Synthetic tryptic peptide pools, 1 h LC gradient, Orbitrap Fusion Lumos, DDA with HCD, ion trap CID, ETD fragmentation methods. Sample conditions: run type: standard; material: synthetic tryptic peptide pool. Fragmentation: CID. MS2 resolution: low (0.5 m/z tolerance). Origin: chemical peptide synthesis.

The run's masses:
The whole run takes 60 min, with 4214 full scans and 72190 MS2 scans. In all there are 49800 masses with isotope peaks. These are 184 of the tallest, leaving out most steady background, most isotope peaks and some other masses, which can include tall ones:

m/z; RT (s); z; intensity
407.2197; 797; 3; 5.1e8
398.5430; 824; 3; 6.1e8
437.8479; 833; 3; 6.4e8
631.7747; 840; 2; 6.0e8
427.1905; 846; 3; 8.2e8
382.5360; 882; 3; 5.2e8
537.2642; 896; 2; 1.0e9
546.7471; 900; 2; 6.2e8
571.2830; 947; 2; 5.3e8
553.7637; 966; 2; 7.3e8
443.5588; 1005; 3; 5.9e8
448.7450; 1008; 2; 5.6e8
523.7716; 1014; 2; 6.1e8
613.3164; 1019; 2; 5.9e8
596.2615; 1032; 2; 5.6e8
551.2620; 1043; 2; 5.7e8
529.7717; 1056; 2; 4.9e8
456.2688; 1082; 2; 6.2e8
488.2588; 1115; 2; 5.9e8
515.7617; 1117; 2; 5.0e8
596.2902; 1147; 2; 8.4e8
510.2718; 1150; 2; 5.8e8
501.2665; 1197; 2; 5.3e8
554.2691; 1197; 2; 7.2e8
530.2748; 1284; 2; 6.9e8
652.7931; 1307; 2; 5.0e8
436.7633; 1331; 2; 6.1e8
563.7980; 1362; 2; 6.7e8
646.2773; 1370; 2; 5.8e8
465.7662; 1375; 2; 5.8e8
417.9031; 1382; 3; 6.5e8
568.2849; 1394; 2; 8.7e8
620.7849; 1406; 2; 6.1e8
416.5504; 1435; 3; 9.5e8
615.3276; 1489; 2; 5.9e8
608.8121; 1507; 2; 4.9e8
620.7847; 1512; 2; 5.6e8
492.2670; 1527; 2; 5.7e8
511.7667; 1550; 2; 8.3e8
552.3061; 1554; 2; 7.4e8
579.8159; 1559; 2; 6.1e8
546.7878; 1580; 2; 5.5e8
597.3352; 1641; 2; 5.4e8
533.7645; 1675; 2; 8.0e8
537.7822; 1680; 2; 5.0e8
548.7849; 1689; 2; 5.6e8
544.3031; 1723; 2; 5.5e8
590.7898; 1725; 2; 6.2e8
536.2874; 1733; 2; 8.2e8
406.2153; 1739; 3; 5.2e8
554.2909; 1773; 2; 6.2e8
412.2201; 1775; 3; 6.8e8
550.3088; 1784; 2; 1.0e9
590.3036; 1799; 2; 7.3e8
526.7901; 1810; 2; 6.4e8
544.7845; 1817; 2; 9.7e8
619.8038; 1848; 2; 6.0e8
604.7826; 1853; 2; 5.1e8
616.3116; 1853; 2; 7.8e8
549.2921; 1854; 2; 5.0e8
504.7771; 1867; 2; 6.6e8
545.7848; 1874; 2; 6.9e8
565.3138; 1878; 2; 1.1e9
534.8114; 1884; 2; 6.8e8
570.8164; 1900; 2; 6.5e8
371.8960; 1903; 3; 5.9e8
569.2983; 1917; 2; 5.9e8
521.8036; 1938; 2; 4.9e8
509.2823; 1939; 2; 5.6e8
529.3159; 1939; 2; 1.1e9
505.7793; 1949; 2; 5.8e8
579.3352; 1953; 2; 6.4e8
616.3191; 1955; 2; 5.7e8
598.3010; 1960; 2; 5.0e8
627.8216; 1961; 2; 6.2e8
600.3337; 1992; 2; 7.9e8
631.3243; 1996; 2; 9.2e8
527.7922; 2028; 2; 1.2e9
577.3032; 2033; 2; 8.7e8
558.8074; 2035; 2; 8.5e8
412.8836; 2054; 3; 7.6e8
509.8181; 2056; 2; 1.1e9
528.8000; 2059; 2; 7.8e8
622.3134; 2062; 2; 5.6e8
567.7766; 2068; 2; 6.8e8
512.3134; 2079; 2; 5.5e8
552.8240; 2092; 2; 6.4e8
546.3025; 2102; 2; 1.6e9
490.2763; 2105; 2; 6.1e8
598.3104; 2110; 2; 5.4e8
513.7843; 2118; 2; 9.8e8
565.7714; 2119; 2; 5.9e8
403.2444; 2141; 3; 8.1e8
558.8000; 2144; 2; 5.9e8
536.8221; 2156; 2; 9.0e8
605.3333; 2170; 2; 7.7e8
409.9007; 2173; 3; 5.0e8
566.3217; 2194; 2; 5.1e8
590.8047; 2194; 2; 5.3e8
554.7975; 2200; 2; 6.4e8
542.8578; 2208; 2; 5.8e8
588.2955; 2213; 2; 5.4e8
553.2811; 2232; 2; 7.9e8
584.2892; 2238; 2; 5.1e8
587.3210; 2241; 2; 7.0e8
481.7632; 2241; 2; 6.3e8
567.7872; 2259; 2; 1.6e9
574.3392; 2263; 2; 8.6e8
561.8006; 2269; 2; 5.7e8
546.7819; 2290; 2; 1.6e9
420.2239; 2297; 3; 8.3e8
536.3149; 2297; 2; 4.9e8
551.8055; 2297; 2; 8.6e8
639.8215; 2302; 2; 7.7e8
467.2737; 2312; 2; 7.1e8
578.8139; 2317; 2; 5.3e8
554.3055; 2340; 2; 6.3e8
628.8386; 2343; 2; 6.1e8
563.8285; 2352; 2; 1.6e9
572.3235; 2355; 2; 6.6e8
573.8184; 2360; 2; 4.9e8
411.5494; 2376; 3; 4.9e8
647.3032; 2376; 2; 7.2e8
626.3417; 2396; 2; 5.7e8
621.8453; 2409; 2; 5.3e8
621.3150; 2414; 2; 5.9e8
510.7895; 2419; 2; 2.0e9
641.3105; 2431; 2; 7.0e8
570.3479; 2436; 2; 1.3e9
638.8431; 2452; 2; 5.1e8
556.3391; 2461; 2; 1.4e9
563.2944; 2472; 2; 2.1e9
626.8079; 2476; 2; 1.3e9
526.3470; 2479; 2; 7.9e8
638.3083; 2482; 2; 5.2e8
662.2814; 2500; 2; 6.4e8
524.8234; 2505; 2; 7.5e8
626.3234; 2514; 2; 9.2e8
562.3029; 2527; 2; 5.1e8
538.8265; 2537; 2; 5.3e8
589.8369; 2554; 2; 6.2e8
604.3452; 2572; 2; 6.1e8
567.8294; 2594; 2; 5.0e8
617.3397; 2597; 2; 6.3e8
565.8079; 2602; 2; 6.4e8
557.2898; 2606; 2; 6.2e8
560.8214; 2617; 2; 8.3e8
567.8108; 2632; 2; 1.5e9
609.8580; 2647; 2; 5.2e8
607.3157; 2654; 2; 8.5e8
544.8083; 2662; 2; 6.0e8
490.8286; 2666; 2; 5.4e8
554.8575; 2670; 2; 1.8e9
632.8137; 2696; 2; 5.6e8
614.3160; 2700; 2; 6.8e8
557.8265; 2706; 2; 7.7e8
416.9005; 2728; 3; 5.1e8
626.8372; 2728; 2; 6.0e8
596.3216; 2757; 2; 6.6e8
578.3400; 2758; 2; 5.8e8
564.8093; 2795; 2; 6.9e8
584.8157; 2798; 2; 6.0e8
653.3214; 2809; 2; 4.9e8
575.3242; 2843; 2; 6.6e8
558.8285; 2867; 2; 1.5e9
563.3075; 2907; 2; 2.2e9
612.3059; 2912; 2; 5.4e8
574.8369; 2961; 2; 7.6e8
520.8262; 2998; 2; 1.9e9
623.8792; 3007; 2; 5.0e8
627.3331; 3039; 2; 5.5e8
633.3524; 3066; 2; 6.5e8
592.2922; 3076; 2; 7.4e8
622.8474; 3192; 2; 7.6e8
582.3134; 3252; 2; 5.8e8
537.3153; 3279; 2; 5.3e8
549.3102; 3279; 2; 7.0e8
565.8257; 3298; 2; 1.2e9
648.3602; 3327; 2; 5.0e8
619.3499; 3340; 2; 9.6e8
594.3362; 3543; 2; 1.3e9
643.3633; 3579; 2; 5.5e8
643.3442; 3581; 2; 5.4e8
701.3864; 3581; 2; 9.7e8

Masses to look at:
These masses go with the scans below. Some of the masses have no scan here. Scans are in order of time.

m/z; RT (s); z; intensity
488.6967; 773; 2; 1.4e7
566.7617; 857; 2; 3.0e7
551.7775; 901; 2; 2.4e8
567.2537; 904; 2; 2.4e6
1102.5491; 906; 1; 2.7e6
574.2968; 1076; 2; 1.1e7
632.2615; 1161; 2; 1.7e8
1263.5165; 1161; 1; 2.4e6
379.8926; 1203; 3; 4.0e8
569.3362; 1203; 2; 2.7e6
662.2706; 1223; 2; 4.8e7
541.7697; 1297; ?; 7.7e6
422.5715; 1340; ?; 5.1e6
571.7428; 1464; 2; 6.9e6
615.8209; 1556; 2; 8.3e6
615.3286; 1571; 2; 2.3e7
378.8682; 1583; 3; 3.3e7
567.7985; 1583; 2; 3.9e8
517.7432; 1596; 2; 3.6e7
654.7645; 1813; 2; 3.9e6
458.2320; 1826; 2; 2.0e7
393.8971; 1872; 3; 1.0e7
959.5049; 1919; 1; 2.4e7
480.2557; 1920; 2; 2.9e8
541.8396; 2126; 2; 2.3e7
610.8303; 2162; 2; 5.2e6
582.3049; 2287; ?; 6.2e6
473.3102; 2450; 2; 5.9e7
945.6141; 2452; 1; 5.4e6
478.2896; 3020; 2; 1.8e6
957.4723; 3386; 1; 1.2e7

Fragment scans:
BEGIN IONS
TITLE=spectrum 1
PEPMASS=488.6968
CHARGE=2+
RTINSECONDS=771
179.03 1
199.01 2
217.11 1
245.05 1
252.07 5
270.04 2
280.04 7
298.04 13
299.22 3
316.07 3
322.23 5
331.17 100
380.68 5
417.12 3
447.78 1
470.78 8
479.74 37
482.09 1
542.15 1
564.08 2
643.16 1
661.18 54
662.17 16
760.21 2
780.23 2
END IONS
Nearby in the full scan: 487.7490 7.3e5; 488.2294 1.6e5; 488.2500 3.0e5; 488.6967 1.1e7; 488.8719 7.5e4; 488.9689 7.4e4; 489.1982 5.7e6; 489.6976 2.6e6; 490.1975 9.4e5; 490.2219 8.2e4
Interpreted peaks:
ion	m/z
y1 +C[Carbamidomethyl]	179.03
y2 +T	280.04
y3 +H	417.12
y4 +M[Oxidation]	564.08
y5 +P	661.18
y5²⁺	331.17
y6²⁺ +V	380.68
b3 +ESV	316.07
y5-H2O	643.16
y5-H2O²⁺	322.23
b2-H2O	199.01
b3-H2O	298.04
b5-H2O	542.15
p-H2O²⁺	479.74
y5 13C	662.17
Peptide matches:
1) ESVPM[Oxidation]HTC[Carbamidomethyl], 0.99

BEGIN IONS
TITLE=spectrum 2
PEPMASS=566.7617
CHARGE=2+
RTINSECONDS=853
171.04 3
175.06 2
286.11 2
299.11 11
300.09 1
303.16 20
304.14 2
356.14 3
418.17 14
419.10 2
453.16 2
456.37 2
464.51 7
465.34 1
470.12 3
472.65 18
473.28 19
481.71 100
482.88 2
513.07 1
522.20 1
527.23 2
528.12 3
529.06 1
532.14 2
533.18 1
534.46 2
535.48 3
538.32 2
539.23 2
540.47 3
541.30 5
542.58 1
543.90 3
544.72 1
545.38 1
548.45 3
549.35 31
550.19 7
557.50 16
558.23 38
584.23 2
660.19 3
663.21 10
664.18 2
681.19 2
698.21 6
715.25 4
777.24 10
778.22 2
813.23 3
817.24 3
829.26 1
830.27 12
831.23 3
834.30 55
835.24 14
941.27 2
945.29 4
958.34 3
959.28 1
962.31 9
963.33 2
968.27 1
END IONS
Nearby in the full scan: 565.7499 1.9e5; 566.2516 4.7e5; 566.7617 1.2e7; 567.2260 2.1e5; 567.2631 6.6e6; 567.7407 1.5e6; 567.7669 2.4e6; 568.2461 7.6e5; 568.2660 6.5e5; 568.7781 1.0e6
Interpreted peaks:
ion	m/z
y1 +R	175.06
y2 +Q	303.16
y3 +D	418.17
y4 +M	549.35
y5 +N	663.21
y6 +N	777.24
y7 +G	834.30
y8 +Q	962.31
y8²⁺	481.71
y9²⁺ +I	538.32
b2 +GI	171.04
b3 +Q	299.11
b4 +G	356.14
b5 +N	470.12
b6 +N	584.23
b7 +M	715.25
b8 +D	830.27
b9 +Q	958.34
y4-NH3	532.14
y7-NH3	817.24
y8-NH3	945.29
y8-H2O²⁺	472.65
b7-NH3	698.21
b8-NH3	813.23
p-H2O²⁺	557.50
y3 13C	419.10
y4 13C	550.19
y5 13C	664.18
y6 13C	778.22
b8 13C	831.23
y7 13C	835.24
b9 13C	959.28
y8 13C	963.33
Peptide matches:
1) GIQGNNMDQR, 0.99

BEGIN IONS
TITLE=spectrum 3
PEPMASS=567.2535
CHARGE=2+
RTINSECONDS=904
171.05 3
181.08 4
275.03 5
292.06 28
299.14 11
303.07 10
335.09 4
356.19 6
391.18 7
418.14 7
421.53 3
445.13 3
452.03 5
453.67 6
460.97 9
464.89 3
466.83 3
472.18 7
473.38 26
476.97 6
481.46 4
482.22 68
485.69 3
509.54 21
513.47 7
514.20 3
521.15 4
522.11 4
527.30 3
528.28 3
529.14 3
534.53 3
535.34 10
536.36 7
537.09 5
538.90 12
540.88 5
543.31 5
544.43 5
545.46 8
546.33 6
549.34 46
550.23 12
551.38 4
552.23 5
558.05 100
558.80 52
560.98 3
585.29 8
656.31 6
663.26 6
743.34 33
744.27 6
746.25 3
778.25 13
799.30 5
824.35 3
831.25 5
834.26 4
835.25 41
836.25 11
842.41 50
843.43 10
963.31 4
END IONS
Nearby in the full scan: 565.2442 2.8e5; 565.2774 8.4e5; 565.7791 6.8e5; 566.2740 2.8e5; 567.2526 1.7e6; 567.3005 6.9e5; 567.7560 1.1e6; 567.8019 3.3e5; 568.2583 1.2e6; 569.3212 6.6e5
Relative to scan 2, the neutral mass is about 0.98 Da heavier. The peaks in common include that scan's b2, b3, b4, y2, y3, y4 and y5.
Interpreted peaks:
ion	m/z
y2 +QR	303.07
y3 +D	418.14
y4 +M	549.34
y5 +N	663.26
y6 +N[Deamidated]	778.25
y7 +G	835.25
y8 +Q	963.31
y8²⁺	482.22
y9²⁺ +I	538.90
b2 +GI	171.05
b3 +Q	299.14
b4 +G	356.19
b6 +N[Deamidated]N	585.29
b8 +MD	831.25
y8-H2O²⁺	473.38
p-H2O²⁺	558.05
y4 13C	550.23
y7 13C	836.25
Peptide matches:
1) GIQGN[Deamidated]NMDQR, 0.70
2) GIQGNN[Deamidated]MDQR, 0.30
The fragments leave the site open.

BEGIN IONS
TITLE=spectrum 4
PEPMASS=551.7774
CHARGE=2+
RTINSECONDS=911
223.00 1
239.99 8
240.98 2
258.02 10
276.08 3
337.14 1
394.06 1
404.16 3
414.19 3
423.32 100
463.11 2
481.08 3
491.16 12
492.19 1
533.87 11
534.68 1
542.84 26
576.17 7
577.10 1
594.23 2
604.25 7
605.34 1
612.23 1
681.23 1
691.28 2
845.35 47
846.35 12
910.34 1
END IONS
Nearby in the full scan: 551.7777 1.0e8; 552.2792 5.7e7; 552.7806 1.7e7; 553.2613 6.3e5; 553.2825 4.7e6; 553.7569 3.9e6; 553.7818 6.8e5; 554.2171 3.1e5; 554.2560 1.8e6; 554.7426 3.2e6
Interpreted peaks:
ion	m/z
y2 +TR	276.08
y3 +Q	404.16
y4 +S	491.16
y5 +L	604.25
y8 +PGS	845.35
y8²⁺	423.32
b2 +EQ	258.02
b6	612.23
b2-H2O	239.99
b4-H2O	394.06
b5-H2O	481.08
b6-H2O	594.23
b7-H2O	681.23
b9-H2O	910.34
p-H2O²⁺	542.84
y4 13C	492.19
y5 13C	605.34
y8 13C	846.35
Peptide matches:
1) EQPGSLSQTR, 0.99

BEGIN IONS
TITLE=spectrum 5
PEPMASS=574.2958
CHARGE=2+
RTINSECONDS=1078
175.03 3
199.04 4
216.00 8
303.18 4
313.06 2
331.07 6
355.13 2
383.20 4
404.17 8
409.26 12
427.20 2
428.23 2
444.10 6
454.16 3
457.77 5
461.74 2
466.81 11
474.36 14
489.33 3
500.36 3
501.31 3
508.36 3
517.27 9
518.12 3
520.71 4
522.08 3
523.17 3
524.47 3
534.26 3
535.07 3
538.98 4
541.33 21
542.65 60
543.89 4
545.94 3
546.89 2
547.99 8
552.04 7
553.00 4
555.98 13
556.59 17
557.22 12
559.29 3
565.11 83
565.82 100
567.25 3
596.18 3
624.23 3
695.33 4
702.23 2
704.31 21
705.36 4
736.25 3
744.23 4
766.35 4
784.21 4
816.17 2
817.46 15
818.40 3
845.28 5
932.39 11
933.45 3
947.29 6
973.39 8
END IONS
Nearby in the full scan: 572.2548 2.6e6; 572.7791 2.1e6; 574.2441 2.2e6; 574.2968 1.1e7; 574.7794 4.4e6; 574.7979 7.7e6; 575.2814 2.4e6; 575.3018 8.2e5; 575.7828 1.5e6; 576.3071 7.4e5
Interpreted peaks:
ion	m/z
y1 +R	175.03
y3 +TK	404.17
y4 +H	541.33
y5 +Y	704.31
y6 +L	817.46
y6²⁺	409.26
y7 +D	932.39
y7²⁺	466.81
y8²⁺ +T	517.27
b2 +NT	216.00
b3 +D	331.07
b4 +L	444.10
b6 +YH	744.23
b7 +T	845.28
b8 +K	973.39
b2-NH3	199.04
b3-H2O	313.06
p-H2O²⁺	565.11
y5 13C	705.36
y6 13C	818.40
y7 13C	933.45
Peptide matches:
1) NTDLYHTKR, 0.99

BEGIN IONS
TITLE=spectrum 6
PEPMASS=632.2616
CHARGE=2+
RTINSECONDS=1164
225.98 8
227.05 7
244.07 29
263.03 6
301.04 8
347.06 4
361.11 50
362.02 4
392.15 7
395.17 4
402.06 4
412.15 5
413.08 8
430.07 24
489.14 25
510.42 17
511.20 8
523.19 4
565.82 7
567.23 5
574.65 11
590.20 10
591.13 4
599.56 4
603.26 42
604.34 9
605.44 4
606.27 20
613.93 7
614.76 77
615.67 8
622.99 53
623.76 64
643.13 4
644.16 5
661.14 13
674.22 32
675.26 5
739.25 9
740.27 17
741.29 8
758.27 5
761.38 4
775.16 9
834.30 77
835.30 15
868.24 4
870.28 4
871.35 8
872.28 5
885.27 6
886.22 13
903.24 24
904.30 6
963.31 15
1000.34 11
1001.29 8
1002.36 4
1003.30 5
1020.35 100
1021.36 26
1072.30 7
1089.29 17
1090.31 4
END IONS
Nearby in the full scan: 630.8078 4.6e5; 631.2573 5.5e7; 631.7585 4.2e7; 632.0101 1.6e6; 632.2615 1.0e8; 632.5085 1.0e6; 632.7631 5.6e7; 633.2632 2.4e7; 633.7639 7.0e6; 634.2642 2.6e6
Interpreted peaks:
ion	m/z
y2 +WR	361.11
y3 +Q	489.14
y4 +N	603.26
y5 +A	674.22
y6 +C[Carbamidomethyl]	834.30
y7 +E	963.31
y8 +G	1020.35
y9²⁺ +Q	574.65
b2 +DQ	244.07
b3 +G	301.04
b4 +E	430.07
b5 +C[Carbamidomethyl]	590.20
b6 +A	661.14
b7 +N	775.16
b8 +Q	903.24
b9 +W	1089.29
y8-NH3	1003.30
b2-H2O	225.98
b4-H2O	412.15
b4-NH3	413.08
b6-H2O	643.13
b6-NH3	644.16
b7-NH3	758.27
b8-H2O	885.27
b8-NH3	886.22
b9-NH3	1072.30
a4	402.06
p-H2O²⁺	622.99
y2 13C	362.02
b5 13C	591.13
y4 13C	604.34
y5 13C	675.26
y6 13C	835.30
b8 13C	904.30
y8 13C	1021.36
b9 13C	1090.31
Peptide matches:
1) DQGEC[Carbamidomethyl]ANQWR, 0.99

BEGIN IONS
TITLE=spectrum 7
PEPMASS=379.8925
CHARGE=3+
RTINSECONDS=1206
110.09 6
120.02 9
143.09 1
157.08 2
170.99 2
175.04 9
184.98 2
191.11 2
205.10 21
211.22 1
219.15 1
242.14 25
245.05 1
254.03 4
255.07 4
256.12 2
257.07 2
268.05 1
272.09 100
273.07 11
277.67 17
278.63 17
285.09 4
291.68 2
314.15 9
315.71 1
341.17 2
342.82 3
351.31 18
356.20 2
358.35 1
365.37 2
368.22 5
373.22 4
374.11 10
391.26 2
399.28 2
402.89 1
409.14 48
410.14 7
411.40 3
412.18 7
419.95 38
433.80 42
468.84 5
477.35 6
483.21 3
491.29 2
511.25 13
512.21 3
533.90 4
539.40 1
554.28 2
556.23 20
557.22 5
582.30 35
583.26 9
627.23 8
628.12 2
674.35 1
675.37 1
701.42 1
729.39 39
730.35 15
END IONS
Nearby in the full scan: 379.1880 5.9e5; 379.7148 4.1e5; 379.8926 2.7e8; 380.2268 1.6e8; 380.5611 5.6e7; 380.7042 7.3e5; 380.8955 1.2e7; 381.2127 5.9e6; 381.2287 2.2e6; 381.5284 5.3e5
Interpreted peaks:
ion	m/z
y1 +R	175.04
y2 +P	272.09
y3 +H	409.14
y3²⁺	205.10
y4 +F	556.23
y5 +A	627.23
y5²⁺	314.15
y8²⁺ +RAV	477.35
y9²⁺ +L	533.90
b3 +ALR	341.17
b4 +A	412.18
b5 +V	511.25
b6 +A	582.30
b6²⁺	291.68
b7 +F	729.39
b7²⁺	365.37
b8²⁺ +H	433.80
y2-NH3	255.07
p-H2O³⁺	374.11
H immonium	110.09
F immonium	120.02
y3 13C	410.14
b5 13C	512.21
y4 13C	557.22
b6 13C	583.26
y5 13C	628.12
b7 13C	730.35
Peptide matches:
1) ALRAVAFHPR, 0.99

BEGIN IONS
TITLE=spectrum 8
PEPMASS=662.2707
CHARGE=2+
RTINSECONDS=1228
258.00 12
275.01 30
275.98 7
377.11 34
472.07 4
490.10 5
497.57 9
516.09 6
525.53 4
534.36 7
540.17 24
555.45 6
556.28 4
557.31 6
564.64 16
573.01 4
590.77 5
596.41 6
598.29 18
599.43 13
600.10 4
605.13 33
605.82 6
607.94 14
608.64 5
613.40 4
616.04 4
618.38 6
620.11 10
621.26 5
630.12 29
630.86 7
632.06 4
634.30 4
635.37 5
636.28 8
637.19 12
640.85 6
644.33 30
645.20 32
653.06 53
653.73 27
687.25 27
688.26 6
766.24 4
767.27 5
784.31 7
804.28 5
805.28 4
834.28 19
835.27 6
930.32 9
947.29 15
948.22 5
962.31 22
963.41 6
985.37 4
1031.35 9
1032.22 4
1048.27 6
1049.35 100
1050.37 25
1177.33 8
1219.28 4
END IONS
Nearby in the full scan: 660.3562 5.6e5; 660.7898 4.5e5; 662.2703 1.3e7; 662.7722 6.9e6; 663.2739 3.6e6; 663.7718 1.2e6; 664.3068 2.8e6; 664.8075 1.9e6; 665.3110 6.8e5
Interpreted peaks:
ion	m/z
y3 +TEK	377.11
y4 +Y	540.17
y5 +F	687.25
y6 +M[Oxidation]	834.28
y7 +Q	962.31
y8 +S	1049.35
y9²⁺ +C[Carbamidomethyl]	605.13
b2 +NC[Carbamidomethyl]	275.01
b4 +SQ	490.10
b5 +M[Oxidation]	637.19
b6 +F	784.31
b7 +Y	947.29
b8 +T	1048.27
b9 +E	1177.33
b2-NH3	258.00
b4-H2O	472.07
b5-NH3	620.11
b6-H2O	766.24
b6-NH3	767.27
b7-NH3	930.32
y8-H2O or b8-NH3	1031.35
p-H2O²⁺	653.06
y5 13C	688.26
y6 13C	835.27
b7 13C	948.22
y7 13C	963.41
y8 13C	1050.37
Peptide matches:
1) NC[Carbamidomethyl]SQM[Oxidation]FYTEK, 0.99

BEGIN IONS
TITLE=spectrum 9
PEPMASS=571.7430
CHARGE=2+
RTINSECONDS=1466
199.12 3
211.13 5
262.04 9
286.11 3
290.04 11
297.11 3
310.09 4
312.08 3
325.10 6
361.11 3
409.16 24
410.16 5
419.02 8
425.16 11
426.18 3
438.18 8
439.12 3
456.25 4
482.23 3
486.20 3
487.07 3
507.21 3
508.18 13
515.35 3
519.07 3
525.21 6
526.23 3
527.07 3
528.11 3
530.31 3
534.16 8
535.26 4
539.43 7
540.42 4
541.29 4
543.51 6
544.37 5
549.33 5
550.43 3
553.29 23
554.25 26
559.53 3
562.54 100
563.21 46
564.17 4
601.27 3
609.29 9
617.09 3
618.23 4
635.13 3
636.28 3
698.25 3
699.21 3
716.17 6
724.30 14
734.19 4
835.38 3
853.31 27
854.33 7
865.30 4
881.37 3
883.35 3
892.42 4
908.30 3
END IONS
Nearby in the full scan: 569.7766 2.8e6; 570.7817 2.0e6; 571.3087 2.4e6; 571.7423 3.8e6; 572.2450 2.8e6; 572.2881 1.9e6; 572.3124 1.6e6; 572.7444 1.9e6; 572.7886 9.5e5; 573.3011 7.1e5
Interpreted peaks:
ion	m/z
y2 +SR	262.04
y3 +F	409.16
y4 +V	508.18
y5 +T	609.29
y6 +D	724.30
b3 +EEC[Carbamidomethyl]	419.02
b4 +D	534.16
b5 +T	635.13
b6 +V	734.19
b7 +F	881.37
b5-H2O	617.09
b6-H2O	716.17
a7	853.31
p-H2O²⁺	562.54
y3 13C	410.16
b4 13C	535.26
Peptide matches:
1) EEC[Carbamidomethyl]DTVFSR, 0.80
2) EC[Carbamidomethyl]EDTVFSR, 0.15
The order of two neighbouring residues is in doubt.

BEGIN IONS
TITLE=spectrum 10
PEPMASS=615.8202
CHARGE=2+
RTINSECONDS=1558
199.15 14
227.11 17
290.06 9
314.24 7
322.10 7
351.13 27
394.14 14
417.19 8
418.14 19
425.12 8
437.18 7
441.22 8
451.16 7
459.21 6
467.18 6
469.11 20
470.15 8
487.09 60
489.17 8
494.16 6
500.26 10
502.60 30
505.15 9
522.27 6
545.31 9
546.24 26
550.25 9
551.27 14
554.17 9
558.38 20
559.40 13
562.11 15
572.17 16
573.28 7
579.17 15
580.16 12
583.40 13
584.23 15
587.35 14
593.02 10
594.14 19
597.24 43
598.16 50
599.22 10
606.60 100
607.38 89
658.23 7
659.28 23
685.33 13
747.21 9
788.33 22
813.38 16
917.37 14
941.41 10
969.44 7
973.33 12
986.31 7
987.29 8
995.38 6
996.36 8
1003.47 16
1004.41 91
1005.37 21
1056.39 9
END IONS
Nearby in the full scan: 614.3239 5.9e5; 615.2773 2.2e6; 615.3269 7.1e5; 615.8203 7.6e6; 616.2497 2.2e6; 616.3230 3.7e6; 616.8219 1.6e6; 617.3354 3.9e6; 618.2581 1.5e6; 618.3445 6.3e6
Interpreted peaks:
ion	m/z
y2 +N[Deamidated]R	290.06
y3 +Q	418.14
y4 +Q	546.24
y5 +L	659.28
y6 +E	788.33
y7 +E	917.37
y7²⁺	459.21
y8 +S	1004.41
y8²⁺	502.60
b2 +IL	227.11
b3 +S	314.24
b5 +EE	572.17
b6 +L	685.33
b7 +Q	813.38
b8 +Q	941.41
b9 +N[Deamidated]	1056.39
y8-H2O	986.31
y8-NH3	987.29
b4-H2O	425.12
b5-H2O	554.17
a2	199.15
p-H2O²⁺	606.60
b5 13C	573.28
y8 13C	1005.37
Peptide matches:
1) ILSEELQQN[Deamidated]R, 0.98

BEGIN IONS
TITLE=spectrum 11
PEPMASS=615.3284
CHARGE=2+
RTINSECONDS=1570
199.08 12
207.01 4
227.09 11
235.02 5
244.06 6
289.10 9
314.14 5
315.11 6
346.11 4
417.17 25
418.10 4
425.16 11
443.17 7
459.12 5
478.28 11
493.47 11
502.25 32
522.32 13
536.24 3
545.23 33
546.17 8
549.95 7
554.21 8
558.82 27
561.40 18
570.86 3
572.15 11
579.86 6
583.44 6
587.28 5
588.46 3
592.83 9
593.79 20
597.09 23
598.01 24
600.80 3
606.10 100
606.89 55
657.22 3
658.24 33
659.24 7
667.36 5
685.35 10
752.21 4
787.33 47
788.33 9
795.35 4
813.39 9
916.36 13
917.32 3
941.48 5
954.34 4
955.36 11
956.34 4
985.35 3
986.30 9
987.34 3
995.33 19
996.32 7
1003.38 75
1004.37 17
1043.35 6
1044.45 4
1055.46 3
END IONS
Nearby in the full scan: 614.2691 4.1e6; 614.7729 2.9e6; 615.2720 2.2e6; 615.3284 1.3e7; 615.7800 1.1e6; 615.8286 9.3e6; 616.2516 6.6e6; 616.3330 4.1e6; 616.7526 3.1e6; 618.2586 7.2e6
Relative to scan 10, the neutral mass is about 0.98 Da lighter. The peaks in common include scan 10's b2, b3, b5, b6, b7, b8 and y8²⁺.
Interpreted peaks:
ion	m/z
y2 +NR	289.10
y3 +Q	417.17
y4 +Q	545.23
y5 +L	658.24
y6 +E	787.33
y7 +E	916.36
y8 +S	1003.38
y8²⁺	502.25
y9²⁺ +L	558.82
b2 +IL	227.09
b3 +S	314.14
b4 +E	443.17
b5 +E	572.15
b6 +L	685.35
b7 +Q	813.39
b8 +Q	941.48
b9 +N	1055.46
y8-H2O	985.35
y8-NH3	986.30
b4-H2O	425.16
b5-H2O	554.21
b6-H2O	667.36
b7-H2O	795.35
a2	199.08
p-H2O²⁺	606.10
y3 13C	418.10
y4 13C	546.17
y5 13C	659.24
y6 13C	788.33
y7 13C	917.32
y8-NH3 13C	987.34
y8 13C	1004.37
Peptide matches:
1) ILSEELQQNR, 0.99

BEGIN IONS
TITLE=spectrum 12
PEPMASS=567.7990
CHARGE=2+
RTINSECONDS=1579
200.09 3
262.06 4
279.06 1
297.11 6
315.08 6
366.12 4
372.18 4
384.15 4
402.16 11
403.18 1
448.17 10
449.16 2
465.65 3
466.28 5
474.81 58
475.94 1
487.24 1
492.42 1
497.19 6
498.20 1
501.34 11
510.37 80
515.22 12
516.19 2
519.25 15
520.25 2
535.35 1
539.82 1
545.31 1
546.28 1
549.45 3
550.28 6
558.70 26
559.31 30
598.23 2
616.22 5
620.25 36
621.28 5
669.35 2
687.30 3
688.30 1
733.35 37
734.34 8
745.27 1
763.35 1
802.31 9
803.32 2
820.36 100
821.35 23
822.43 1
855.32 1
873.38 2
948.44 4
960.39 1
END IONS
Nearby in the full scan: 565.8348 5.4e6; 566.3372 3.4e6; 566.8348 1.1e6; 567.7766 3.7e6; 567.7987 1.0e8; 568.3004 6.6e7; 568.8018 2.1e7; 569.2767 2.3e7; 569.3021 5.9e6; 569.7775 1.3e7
Interpreted peaks:
ion	m/z
y2 +SR	262.06
y3 +W	448.17
y4 +A	519.25
y5 +T	620.25
y6 +L	733.35
y7 +S	820.36
y8 +K	948.44
y8²⁺	474.81
y9²⁺ +A	510.37
b3 +DAK	315.08
b4 +S	402.16
b5 +L	515.22
b6 +T	616.22
b7 +A	687.30
b8 +W	873.38
b9 +S	960.39
y7-H2O	802.31
b3-H2O	297.11
b4-H2O	384.15
b5-H2O	497.19
b6-H2O	598.23
y9-H2O²⁺ or y4-H2O	501.34
p-H2O²⁺	558.70
b4 13C	403.18
y3 13C	449.16
b5 13C	516.19
y4 13C	520.25
y5 13C	621.28
b7 13C	688.30
y6 13C	734.34
y7 13C	821.35
Peptide matches:
1) DAKSLTAWSR, 0.99

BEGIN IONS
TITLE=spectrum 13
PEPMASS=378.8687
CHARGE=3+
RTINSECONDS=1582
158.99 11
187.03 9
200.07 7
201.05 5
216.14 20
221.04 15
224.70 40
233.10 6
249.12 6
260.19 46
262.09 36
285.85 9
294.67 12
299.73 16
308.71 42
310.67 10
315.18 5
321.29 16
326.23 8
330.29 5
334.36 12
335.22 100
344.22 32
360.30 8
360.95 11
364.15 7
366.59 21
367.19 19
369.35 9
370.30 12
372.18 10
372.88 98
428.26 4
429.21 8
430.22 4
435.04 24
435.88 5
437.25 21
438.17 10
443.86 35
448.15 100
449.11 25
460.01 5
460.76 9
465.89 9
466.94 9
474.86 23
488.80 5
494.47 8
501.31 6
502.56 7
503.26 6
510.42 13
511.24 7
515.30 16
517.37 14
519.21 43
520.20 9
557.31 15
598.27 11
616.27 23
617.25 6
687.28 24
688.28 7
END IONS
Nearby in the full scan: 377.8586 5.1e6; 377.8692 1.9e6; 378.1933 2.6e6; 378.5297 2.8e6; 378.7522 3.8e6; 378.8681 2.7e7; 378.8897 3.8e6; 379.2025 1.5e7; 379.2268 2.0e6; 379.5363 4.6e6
The same neutral mass as scan 12, in a different charge state and at about the same time. Recurring here: scan 12's b5, b6, b7, y2, y3, y4, y8²⁺ and y9²⁺.
Interpreted peaks:
ion	m/z
y2 +SR	262.09
y3 +W	448.15
y3²⁺	224.70
y4 +A	519.21
y4²⁺	260.19
y5²⁺ +T	310.67
y6²⁺ +L	367.19
y8²⁺ +KS	474.86
y9²⁺ +A	510.42
b2 +DA	187.03
b3 +K	315.18
b5 +SL	515.30
b6 +T	616.27
b6²⁺	308.71
b7 +A	687.28
b7²⁺	344.22
b8²⁺ +W	437.25
b5-H2O²⁺	249.12
b6-H2O	598.27
b6-H2O²⁺	299.73
b7-H2O²⁺	335.22
b8-H2O²⁺	428.26
p-H2O³⁺	372.88
W immonium	158.99
y3 13C	449.11
y4 13C	520.20
b6 13C	617.25
b7 13C	688.28
Peptide matches:
1) DAKSLTAWSR, 0.99

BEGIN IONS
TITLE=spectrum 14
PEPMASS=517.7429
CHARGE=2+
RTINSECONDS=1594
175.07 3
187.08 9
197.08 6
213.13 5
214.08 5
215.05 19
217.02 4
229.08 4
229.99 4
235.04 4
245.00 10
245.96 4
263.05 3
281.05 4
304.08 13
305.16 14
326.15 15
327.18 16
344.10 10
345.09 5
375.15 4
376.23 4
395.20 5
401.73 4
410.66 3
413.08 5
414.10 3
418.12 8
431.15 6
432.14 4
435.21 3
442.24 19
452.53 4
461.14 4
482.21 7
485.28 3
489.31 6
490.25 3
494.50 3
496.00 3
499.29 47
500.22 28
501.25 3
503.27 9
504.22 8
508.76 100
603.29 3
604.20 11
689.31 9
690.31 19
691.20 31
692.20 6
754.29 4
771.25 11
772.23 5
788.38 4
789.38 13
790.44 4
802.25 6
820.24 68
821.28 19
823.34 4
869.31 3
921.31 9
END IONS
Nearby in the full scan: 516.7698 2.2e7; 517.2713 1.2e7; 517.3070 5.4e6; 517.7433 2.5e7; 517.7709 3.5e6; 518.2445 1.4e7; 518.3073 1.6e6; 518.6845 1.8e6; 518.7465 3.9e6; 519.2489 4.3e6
Interpreted peaks:
ion	m/z
y2 +DF	281.05
y3 +H	418.12
y5 +SV	604.20
y6 +S	691.20
y7 +E	820.24
y8 +T	921.31
y8²⁺	461.14
b2 +LT	215.05
b3 +E	344.10
b4 +S	431.15
b7 +SVH	754.29
b8 +D	869.31
y2-H2O	263.05
y7-H2O	802.25
b2-H2O	197.08
b3-H2O	326.15
b4-H2O	413.08
a2	187.08
p-H2O²⁺	508.76
y6 13C	692.20
y7 13C	821.28
Peptide matches:
1) LTESSVHDF, 0.99

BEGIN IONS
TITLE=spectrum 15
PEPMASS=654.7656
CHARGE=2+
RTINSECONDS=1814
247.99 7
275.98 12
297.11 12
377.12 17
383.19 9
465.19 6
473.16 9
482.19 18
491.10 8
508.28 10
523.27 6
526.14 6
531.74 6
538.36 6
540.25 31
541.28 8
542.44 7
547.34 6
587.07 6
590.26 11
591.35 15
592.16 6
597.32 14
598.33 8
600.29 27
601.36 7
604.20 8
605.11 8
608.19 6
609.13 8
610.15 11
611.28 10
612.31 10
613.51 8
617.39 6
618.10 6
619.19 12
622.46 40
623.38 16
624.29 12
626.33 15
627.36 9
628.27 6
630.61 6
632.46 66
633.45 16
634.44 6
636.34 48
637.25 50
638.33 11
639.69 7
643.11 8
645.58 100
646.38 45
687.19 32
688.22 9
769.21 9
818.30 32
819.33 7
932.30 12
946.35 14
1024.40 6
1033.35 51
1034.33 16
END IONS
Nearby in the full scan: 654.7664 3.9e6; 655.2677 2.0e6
Against scan 8, this peptide measures about 15.01 Da lighter. Shared peaks include scan 8's y3, y4 and y5. Moved by the same mass, divided by the ion's charge: scan 8's b6 to 769.21, b7 to 932.30, y9²⁺ to 597.32.
Interpreted peaks:
ion	m/z
y3 +TEK	377.12
y4 +Y	540.25
y5 +F	687.19
y6 +M	818.30
y7 +Q	946.35
y8 +S	1033.35
y9²⁺ +C[Carbamidomethyl]	597.32
b2 +N[Deamidated]C[Carbamidomethyl]	275.98
b4 +SQ	491.10
b6 +MF	769.21
b7 +Y	932.30
b4-H2O	473.16
b5-H2O	604.20
b5-NH3	605.11
a2	247.99
p-H2O²⁺	645.58
y4 13C	541.28
y5 13C	688.22
y6 13C	819.33
y8 13C	1034.33
Peptide matches:
1) N[Deamidated]C[Carbamidomethyl]SQMFYTEK, 0.99

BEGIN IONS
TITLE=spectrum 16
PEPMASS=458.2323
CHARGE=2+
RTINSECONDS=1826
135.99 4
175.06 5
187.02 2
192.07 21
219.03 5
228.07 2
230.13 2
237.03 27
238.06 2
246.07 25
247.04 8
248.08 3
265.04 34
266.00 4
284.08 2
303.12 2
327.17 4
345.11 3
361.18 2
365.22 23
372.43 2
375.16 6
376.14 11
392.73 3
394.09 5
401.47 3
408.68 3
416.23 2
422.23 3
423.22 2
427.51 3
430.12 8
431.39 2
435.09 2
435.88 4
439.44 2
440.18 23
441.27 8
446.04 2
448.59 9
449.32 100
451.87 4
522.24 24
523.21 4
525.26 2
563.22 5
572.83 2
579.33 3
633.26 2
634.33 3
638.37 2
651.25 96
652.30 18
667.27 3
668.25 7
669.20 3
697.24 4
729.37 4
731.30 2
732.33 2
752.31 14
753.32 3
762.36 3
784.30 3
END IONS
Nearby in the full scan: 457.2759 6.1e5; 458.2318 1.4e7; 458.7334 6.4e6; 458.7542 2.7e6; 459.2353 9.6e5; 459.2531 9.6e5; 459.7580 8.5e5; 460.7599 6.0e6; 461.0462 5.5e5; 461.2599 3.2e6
Interpreted peaks:
ion	m/z
y2 +SL	219.03
y3 +R	375.16
y4 +F	522.24
y5 +E	651.25
y6 +T	752.31
b2 +YT	265.04
b3 +E	394.09
b5 +FR	697.24
b6 +S	784.30
y5-H2O	633.26
b3-H2O	376.14
a2	237.03
p-H2O²⁺	449.32
y5 13C	652.30
y6 13C	753.32
Peptide matches:
1) YTEFRSL, 0.99

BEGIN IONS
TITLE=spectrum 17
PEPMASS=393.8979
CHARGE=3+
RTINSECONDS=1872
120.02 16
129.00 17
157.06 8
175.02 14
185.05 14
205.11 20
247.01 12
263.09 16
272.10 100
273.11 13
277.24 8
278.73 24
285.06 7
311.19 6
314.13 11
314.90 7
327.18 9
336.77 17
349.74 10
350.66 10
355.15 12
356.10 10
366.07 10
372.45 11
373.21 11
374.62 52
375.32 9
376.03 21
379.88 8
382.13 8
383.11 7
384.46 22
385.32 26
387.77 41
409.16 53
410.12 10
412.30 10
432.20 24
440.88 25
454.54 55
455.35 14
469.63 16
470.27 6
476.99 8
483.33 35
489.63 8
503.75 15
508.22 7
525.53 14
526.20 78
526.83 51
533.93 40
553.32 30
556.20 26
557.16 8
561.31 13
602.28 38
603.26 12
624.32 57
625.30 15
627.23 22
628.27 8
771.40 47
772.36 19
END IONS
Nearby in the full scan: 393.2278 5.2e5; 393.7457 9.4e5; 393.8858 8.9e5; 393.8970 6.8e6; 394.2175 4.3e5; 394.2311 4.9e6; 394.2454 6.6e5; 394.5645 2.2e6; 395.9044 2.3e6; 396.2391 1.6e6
Against scan 7, this peptide measures about 42.02 Da heavier. The peaks in common include scan 7's y1, y2, y3, y3²⁺, y4, y5, y5²⁺ and y9²⁺. Moved by the same mass, divided by the ion's charge: that scan's b5 to 553.32, b6 to 624.32, b7 to 771.40, b8²⁺ to 454.54.
Interpreted peaks:
ion	m/z
y1 +R	175.02
y2 +P	272.10
y3 +H	409.16
y3²⁺	205.11
y4 +F	556.20
y4²⁺	278.73
y5 +A	627.23
y5²⁺	314.13
y9²⁺	533.93
b5	553.32
b5²⁺	277.24
b6 +A	624.32
b7 +F	771.40
b8²⁺ +H	454.54
b9²⁺ +P	503.75
y1-H2O	157.06
a3	355.15
p-H2O³⁺	387.77
F immonium	120.02
y3 13C	410.12
y4 13C	557.16
b6 13C	625.30
y5 13C	628.27
b7 13C	772.36
Peptide matches:
1) [Acetyl]-ALRAVAFHPR, 0.85

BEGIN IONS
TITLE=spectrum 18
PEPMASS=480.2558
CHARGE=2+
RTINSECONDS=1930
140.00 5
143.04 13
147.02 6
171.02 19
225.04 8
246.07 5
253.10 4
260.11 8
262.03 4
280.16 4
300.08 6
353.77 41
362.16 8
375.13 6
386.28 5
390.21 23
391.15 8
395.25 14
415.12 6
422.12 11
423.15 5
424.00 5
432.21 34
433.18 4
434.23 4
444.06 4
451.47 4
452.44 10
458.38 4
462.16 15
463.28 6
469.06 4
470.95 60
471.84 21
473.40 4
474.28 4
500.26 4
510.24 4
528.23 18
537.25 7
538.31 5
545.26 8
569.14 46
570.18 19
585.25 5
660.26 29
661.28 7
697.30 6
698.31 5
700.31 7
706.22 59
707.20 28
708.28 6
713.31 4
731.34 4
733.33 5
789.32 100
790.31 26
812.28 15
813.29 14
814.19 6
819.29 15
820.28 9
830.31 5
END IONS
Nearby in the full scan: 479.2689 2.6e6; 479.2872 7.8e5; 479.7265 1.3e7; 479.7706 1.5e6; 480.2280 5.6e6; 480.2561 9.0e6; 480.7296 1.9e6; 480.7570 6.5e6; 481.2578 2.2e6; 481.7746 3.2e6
Interpreted peaks:
ion	m/z
y1 +K	147.02
y2 +I	260.11
y3 +D	375.13
y4 +G	432.21
y5 +I	545.26
y6 +D	660.26
y7 +E	789.32
y7²⁺	395.25
b2 +GI	171.02
b3 +E	300.08
b5 +DI	528.23
b6 +G	585.25
b7 +D	700.31
b5-H2O	510.24
a2	143.04
p-H2O²⁺	470.95
y4 13C	433.18
y6 13C	661.28
y7 13C	790.31
Peptide matches:
1) GIEDIGDIK, 0.99

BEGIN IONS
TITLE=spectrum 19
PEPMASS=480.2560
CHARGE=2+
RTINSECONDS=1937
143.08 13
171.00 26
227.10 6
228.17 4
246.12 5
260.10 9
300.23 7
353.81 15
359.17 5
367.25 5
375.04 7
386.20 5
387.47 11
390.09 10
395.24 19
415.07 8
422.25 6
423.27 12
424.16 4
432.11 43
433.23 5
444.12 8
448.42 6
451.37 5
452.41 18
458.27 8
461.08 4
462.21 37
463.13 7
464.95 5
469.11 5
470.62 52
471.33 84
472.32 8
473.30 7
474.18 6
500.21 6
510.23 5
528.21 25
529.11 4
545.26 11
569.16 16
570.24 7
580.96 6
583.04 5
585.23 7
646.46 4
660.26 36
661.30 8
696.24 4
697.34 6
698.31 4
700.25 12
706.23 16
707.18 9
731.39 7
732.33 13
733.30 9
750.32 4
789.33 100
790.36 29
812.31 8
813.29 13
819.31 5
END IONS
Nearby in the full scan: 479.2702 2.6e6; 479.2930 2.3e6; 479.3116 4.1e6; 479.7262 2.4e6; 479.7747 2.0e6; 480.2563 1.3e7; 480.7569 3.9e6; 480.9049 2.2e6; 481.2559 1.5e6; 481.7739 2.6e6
The same precursor as scan 18 and at about the same time. Shared peaks include that scan's b7, y2, y3, y4, y5, y6, y7 and y7²⁺.
Interpreted peaks:
ion	m/z
y2 +IK	260.10
y3 +D	375.04
y4 +G	432.11
y5 +I	545.26
y6 +D	660.26
y7 +E	789.33
y7²⁺	395.24
b2 +GI	171.00
b4 +ED	415.07
b5 +I	528.21
b6 +G	585.23
b7 +D	700.25
b8 +I	813.29
b5-H2O	510.23
a2	143.08
a5	500.21
p-H2O²⁺	471.33
y4 13C	433.23
b5 13C	529.11
y6 13C	661.30
y7 13C	790.36
Peptide matches:
1) GIEDIGDIK, 0.99

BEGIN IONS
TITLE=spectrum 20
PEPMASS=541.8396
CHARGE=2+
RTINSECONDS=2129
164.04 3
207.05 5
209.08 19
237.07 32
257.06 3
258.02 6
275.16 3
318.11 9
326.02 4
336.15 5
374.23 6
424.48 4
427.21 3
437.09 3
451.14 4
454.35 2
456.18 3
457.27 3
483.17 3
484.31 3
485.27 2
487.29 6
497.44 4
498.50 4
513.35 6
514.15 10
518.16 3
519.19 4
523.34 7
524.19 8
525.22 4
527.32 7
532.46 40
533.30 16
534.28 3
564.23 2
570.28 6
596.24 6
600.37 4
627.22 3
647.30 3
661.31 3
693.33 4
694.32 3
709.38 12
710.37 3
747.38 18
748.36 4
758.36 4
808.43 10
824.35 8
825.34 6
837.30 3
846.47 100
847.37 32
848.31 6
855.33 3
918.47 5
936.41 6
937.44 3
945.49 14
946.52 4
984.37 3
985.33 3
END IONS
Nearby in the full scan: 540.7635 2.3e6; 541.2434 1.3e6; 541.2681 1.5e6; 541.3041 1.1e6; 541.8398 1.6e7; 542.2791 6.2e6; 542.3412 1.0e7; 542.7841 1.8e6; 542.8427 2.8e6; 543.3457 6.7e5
Interpreted peaks:
ion	m/z
y2 +QK	275.16
y4 +IV	487.29
y5 +L	600.37
y6 +F	747.38
y7 +V	846.47
y8 +V	945.49
b2 +HV	237.07
b3 +V	336.15
b4 +F	483.17
b5 +L	596.24
b6 +I	709.38
b7 +V	808.43
b8 +Q	936.41
y2-H2O	257.06
b3-H2O	318.11
b8-H2O	918.47
a2	209.08
p-H2O²⁺	532.46
b6 13C	710.37
y6 13C	748.36
y7 13C	847.37
b8 13C	937.44
y8 13C	946.52
Peptide matches:
1) HVVFLIVQK, 0.99

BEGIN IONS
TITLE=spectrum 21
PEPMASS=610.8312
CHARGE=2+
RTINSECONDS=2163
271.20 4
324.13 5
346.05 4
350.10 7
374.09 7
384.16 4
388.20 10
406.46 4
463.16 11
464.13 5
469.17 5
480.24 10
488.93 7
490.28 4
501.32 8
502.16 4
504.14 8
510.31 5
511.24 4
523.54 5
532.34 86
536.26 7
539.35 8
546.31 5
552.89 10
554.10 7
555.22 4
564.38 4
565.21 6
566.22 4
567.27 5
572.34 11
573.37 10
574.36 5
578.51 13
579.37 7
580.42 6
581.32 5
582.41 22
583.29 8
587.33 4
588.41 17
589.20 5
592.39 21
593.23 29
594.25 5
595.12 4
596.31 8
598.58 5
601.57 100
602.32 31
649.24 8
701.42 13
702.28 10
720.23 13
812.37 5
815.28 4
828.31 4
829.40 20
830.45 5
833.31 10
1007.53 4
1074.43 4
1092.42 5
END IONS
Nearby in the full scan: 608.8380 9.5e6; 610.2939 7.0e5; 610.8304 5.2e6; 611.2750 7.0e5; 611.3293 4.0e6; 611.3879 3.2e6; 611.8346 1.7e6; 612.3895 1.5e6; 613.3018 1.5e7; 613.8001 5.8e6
Interpreted peaks:
ion	m/z
y3 +LKK	388.20
y4 +I	501.32
y5 +A	572.34
y6 +E	701.42
y7 +Q	829.40
y9²⁺ +SF	532.34
b5	649.24
b6 +A	720.23
b7 +I	833.31
b9 +LK	1074.43
y7-NH3	812.37
b3-H2O	374.09
b7-H2O	815.28
p-H2O²⁺	601.57
y7 13C	830.45
Peptide matches:
1) [Acetyl]-DSFQEAILKK, 0.80

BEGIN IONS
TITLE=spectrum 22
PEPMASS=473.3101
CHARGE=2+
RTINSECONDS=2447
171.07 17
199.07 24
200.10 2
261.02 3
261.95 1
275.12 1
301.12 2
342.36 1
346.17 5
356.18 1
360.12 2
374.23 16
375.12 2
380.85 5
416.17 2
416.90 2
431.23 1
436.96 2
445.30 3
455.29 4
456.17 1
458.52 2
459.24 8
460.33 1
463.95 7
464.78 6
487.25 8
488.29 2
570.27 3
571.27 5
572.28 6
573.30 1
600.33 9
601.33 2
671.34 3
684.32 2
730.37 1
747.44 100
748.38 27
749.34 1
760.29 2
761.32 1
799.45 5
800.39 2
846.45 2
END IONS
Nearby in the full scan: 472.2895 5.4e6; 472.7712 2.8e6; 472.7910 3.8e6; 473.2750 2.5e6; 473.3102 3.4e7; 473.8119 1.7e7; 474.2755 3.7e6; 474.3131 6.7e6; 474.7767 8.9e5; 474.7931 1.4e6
Relative to scan 20, this peptide measures about 137.06 Da lighter. Shared peaks include that scan's y2, y4, y5 and y6. Shifted by that mass: that scan's b3 to 199.07 (b2 here), b4 to 346.17 (b3 here), b5 to 459.24 (b4 here), b6 to 572.28 (b5 here), b7 to 671.34 (b6 here).
Interpreted peaks:
ion	m/z
y2 +QK	275.12
y3 +V	374.23
y4 +I	487.25
y5 +L	600.33
y6 +F	747.44
b2 +VV	199.07
b3 +F	346.17
b4 +L	459.24
b5 +I	572.28
b6 +V	671.34
b7 +Q	799.45
a2	171.07
y3 13C	375.12
b4 13C	460.33
y4 13C	488.29
b5 13C	573.30
y5 13C	601.33
y6 13C	748.38
b7 13C	800.39
Peptide matches:
1) VVFLIVQK, 0.99

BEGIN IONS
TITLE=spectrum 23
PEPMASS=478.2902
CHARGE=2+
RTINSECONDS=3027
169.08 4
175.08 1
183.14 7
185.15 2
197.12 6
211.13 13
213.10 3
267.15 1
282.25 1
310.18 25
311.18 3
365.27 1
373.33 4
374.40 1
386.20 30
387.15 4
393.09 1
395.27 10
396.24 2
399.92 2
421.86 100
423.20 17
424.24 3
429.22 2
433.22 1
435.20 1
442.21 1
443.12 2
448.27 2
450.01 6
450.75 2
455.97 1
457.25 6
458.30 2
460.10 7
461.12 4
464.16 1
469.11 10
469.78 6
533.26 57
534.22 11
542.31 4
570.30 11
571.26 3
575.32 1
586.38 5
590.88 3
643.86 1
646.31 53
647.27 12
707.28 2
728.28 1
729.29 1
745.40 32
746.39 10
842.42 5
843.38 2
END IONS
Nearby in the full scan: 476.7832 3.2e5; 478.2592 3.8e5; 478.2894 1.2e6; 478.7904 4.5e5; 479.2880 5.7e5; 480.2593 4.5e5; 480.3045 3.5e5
Interpreted peaks:
ion	m/z
y3 +PNR	386.20
y4 +F	533.26
y5 +L	646.31
y6 +V	745.40
y6²⁺	373.33
y7 +P	842.42
y7²⁺	421.86
b2 +LP	211.13
b3 +V	310.18
b4 +L	423.20
b5 +F	570.30
a2	183.14
a4	395.27
a5	542.31
p-H2O²⁺	469.11
y3 13C	387.15
b4 13C	424.24
y4 13C	534.22
b5 13C	571.26
y5 13C	647.27
y6 13C	746.39
y7 13C	843.38
Peptide matches:
1) LPVLFPNR, 0.99

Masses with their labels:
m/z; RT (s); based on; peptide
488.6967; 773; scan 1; ESVPM[Oxidation]HTC[Carbamidomethyl]
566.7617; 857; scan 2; GIQGNNMDQR
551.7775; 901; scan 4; EQPGSLSQTR
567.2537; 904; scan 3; GIQGN[Deamidated]NMDQR (site uncertain)
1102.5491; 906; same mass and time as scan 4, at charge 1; EQPGSLSQTR
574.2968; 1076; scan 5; NTDLYHTKR
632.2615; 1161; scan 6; DQGEC[Carbamidomethyl]ANQWR
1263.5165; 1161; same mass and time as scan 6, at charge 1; DQGEC[Carbamidomethyl]ANQWR
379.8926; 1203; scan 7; ALRAVAFHPR
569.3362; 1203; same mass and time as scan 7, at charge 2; ALRAVAFHPR
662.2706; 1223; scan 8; NC[Carbamidomethyl]SQM[Oxidation]FYTEK
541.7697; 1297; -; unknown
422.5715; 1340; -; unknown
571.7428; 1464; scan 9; EEC[Carbamidomethyl]DTVFSR (uncertain)
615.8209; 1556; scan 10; ILSEELQQN[Deamidated]R
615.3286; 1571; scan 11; ILSEELQQNR
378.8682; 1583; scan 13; DAKSLTAWSR
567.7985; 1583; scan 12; DAKSLTAWSR
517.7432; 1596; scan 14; LTESSVHDF
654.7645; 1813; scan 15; N[Deamidated]C[Carbamidomethyl]SQMFYTEK
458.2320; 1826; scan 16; YTEFRSL
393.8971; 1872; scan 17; [Acetyl]-ALRAVAFHPR
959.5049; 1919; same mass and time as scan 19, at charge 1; GIEDIGDIK
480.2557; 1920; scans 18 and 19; GIEDIGDIK
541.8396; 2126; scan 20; HVVFLIVQK
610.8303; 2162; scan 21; [Acetyl]-DSFQEAILKK (uncertain)
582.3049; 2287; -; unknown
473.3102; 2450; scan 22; VVFLIVQK
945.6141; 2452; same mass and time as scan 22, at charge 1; VVFLIVQK
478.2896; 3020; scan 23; LPVLFPNR
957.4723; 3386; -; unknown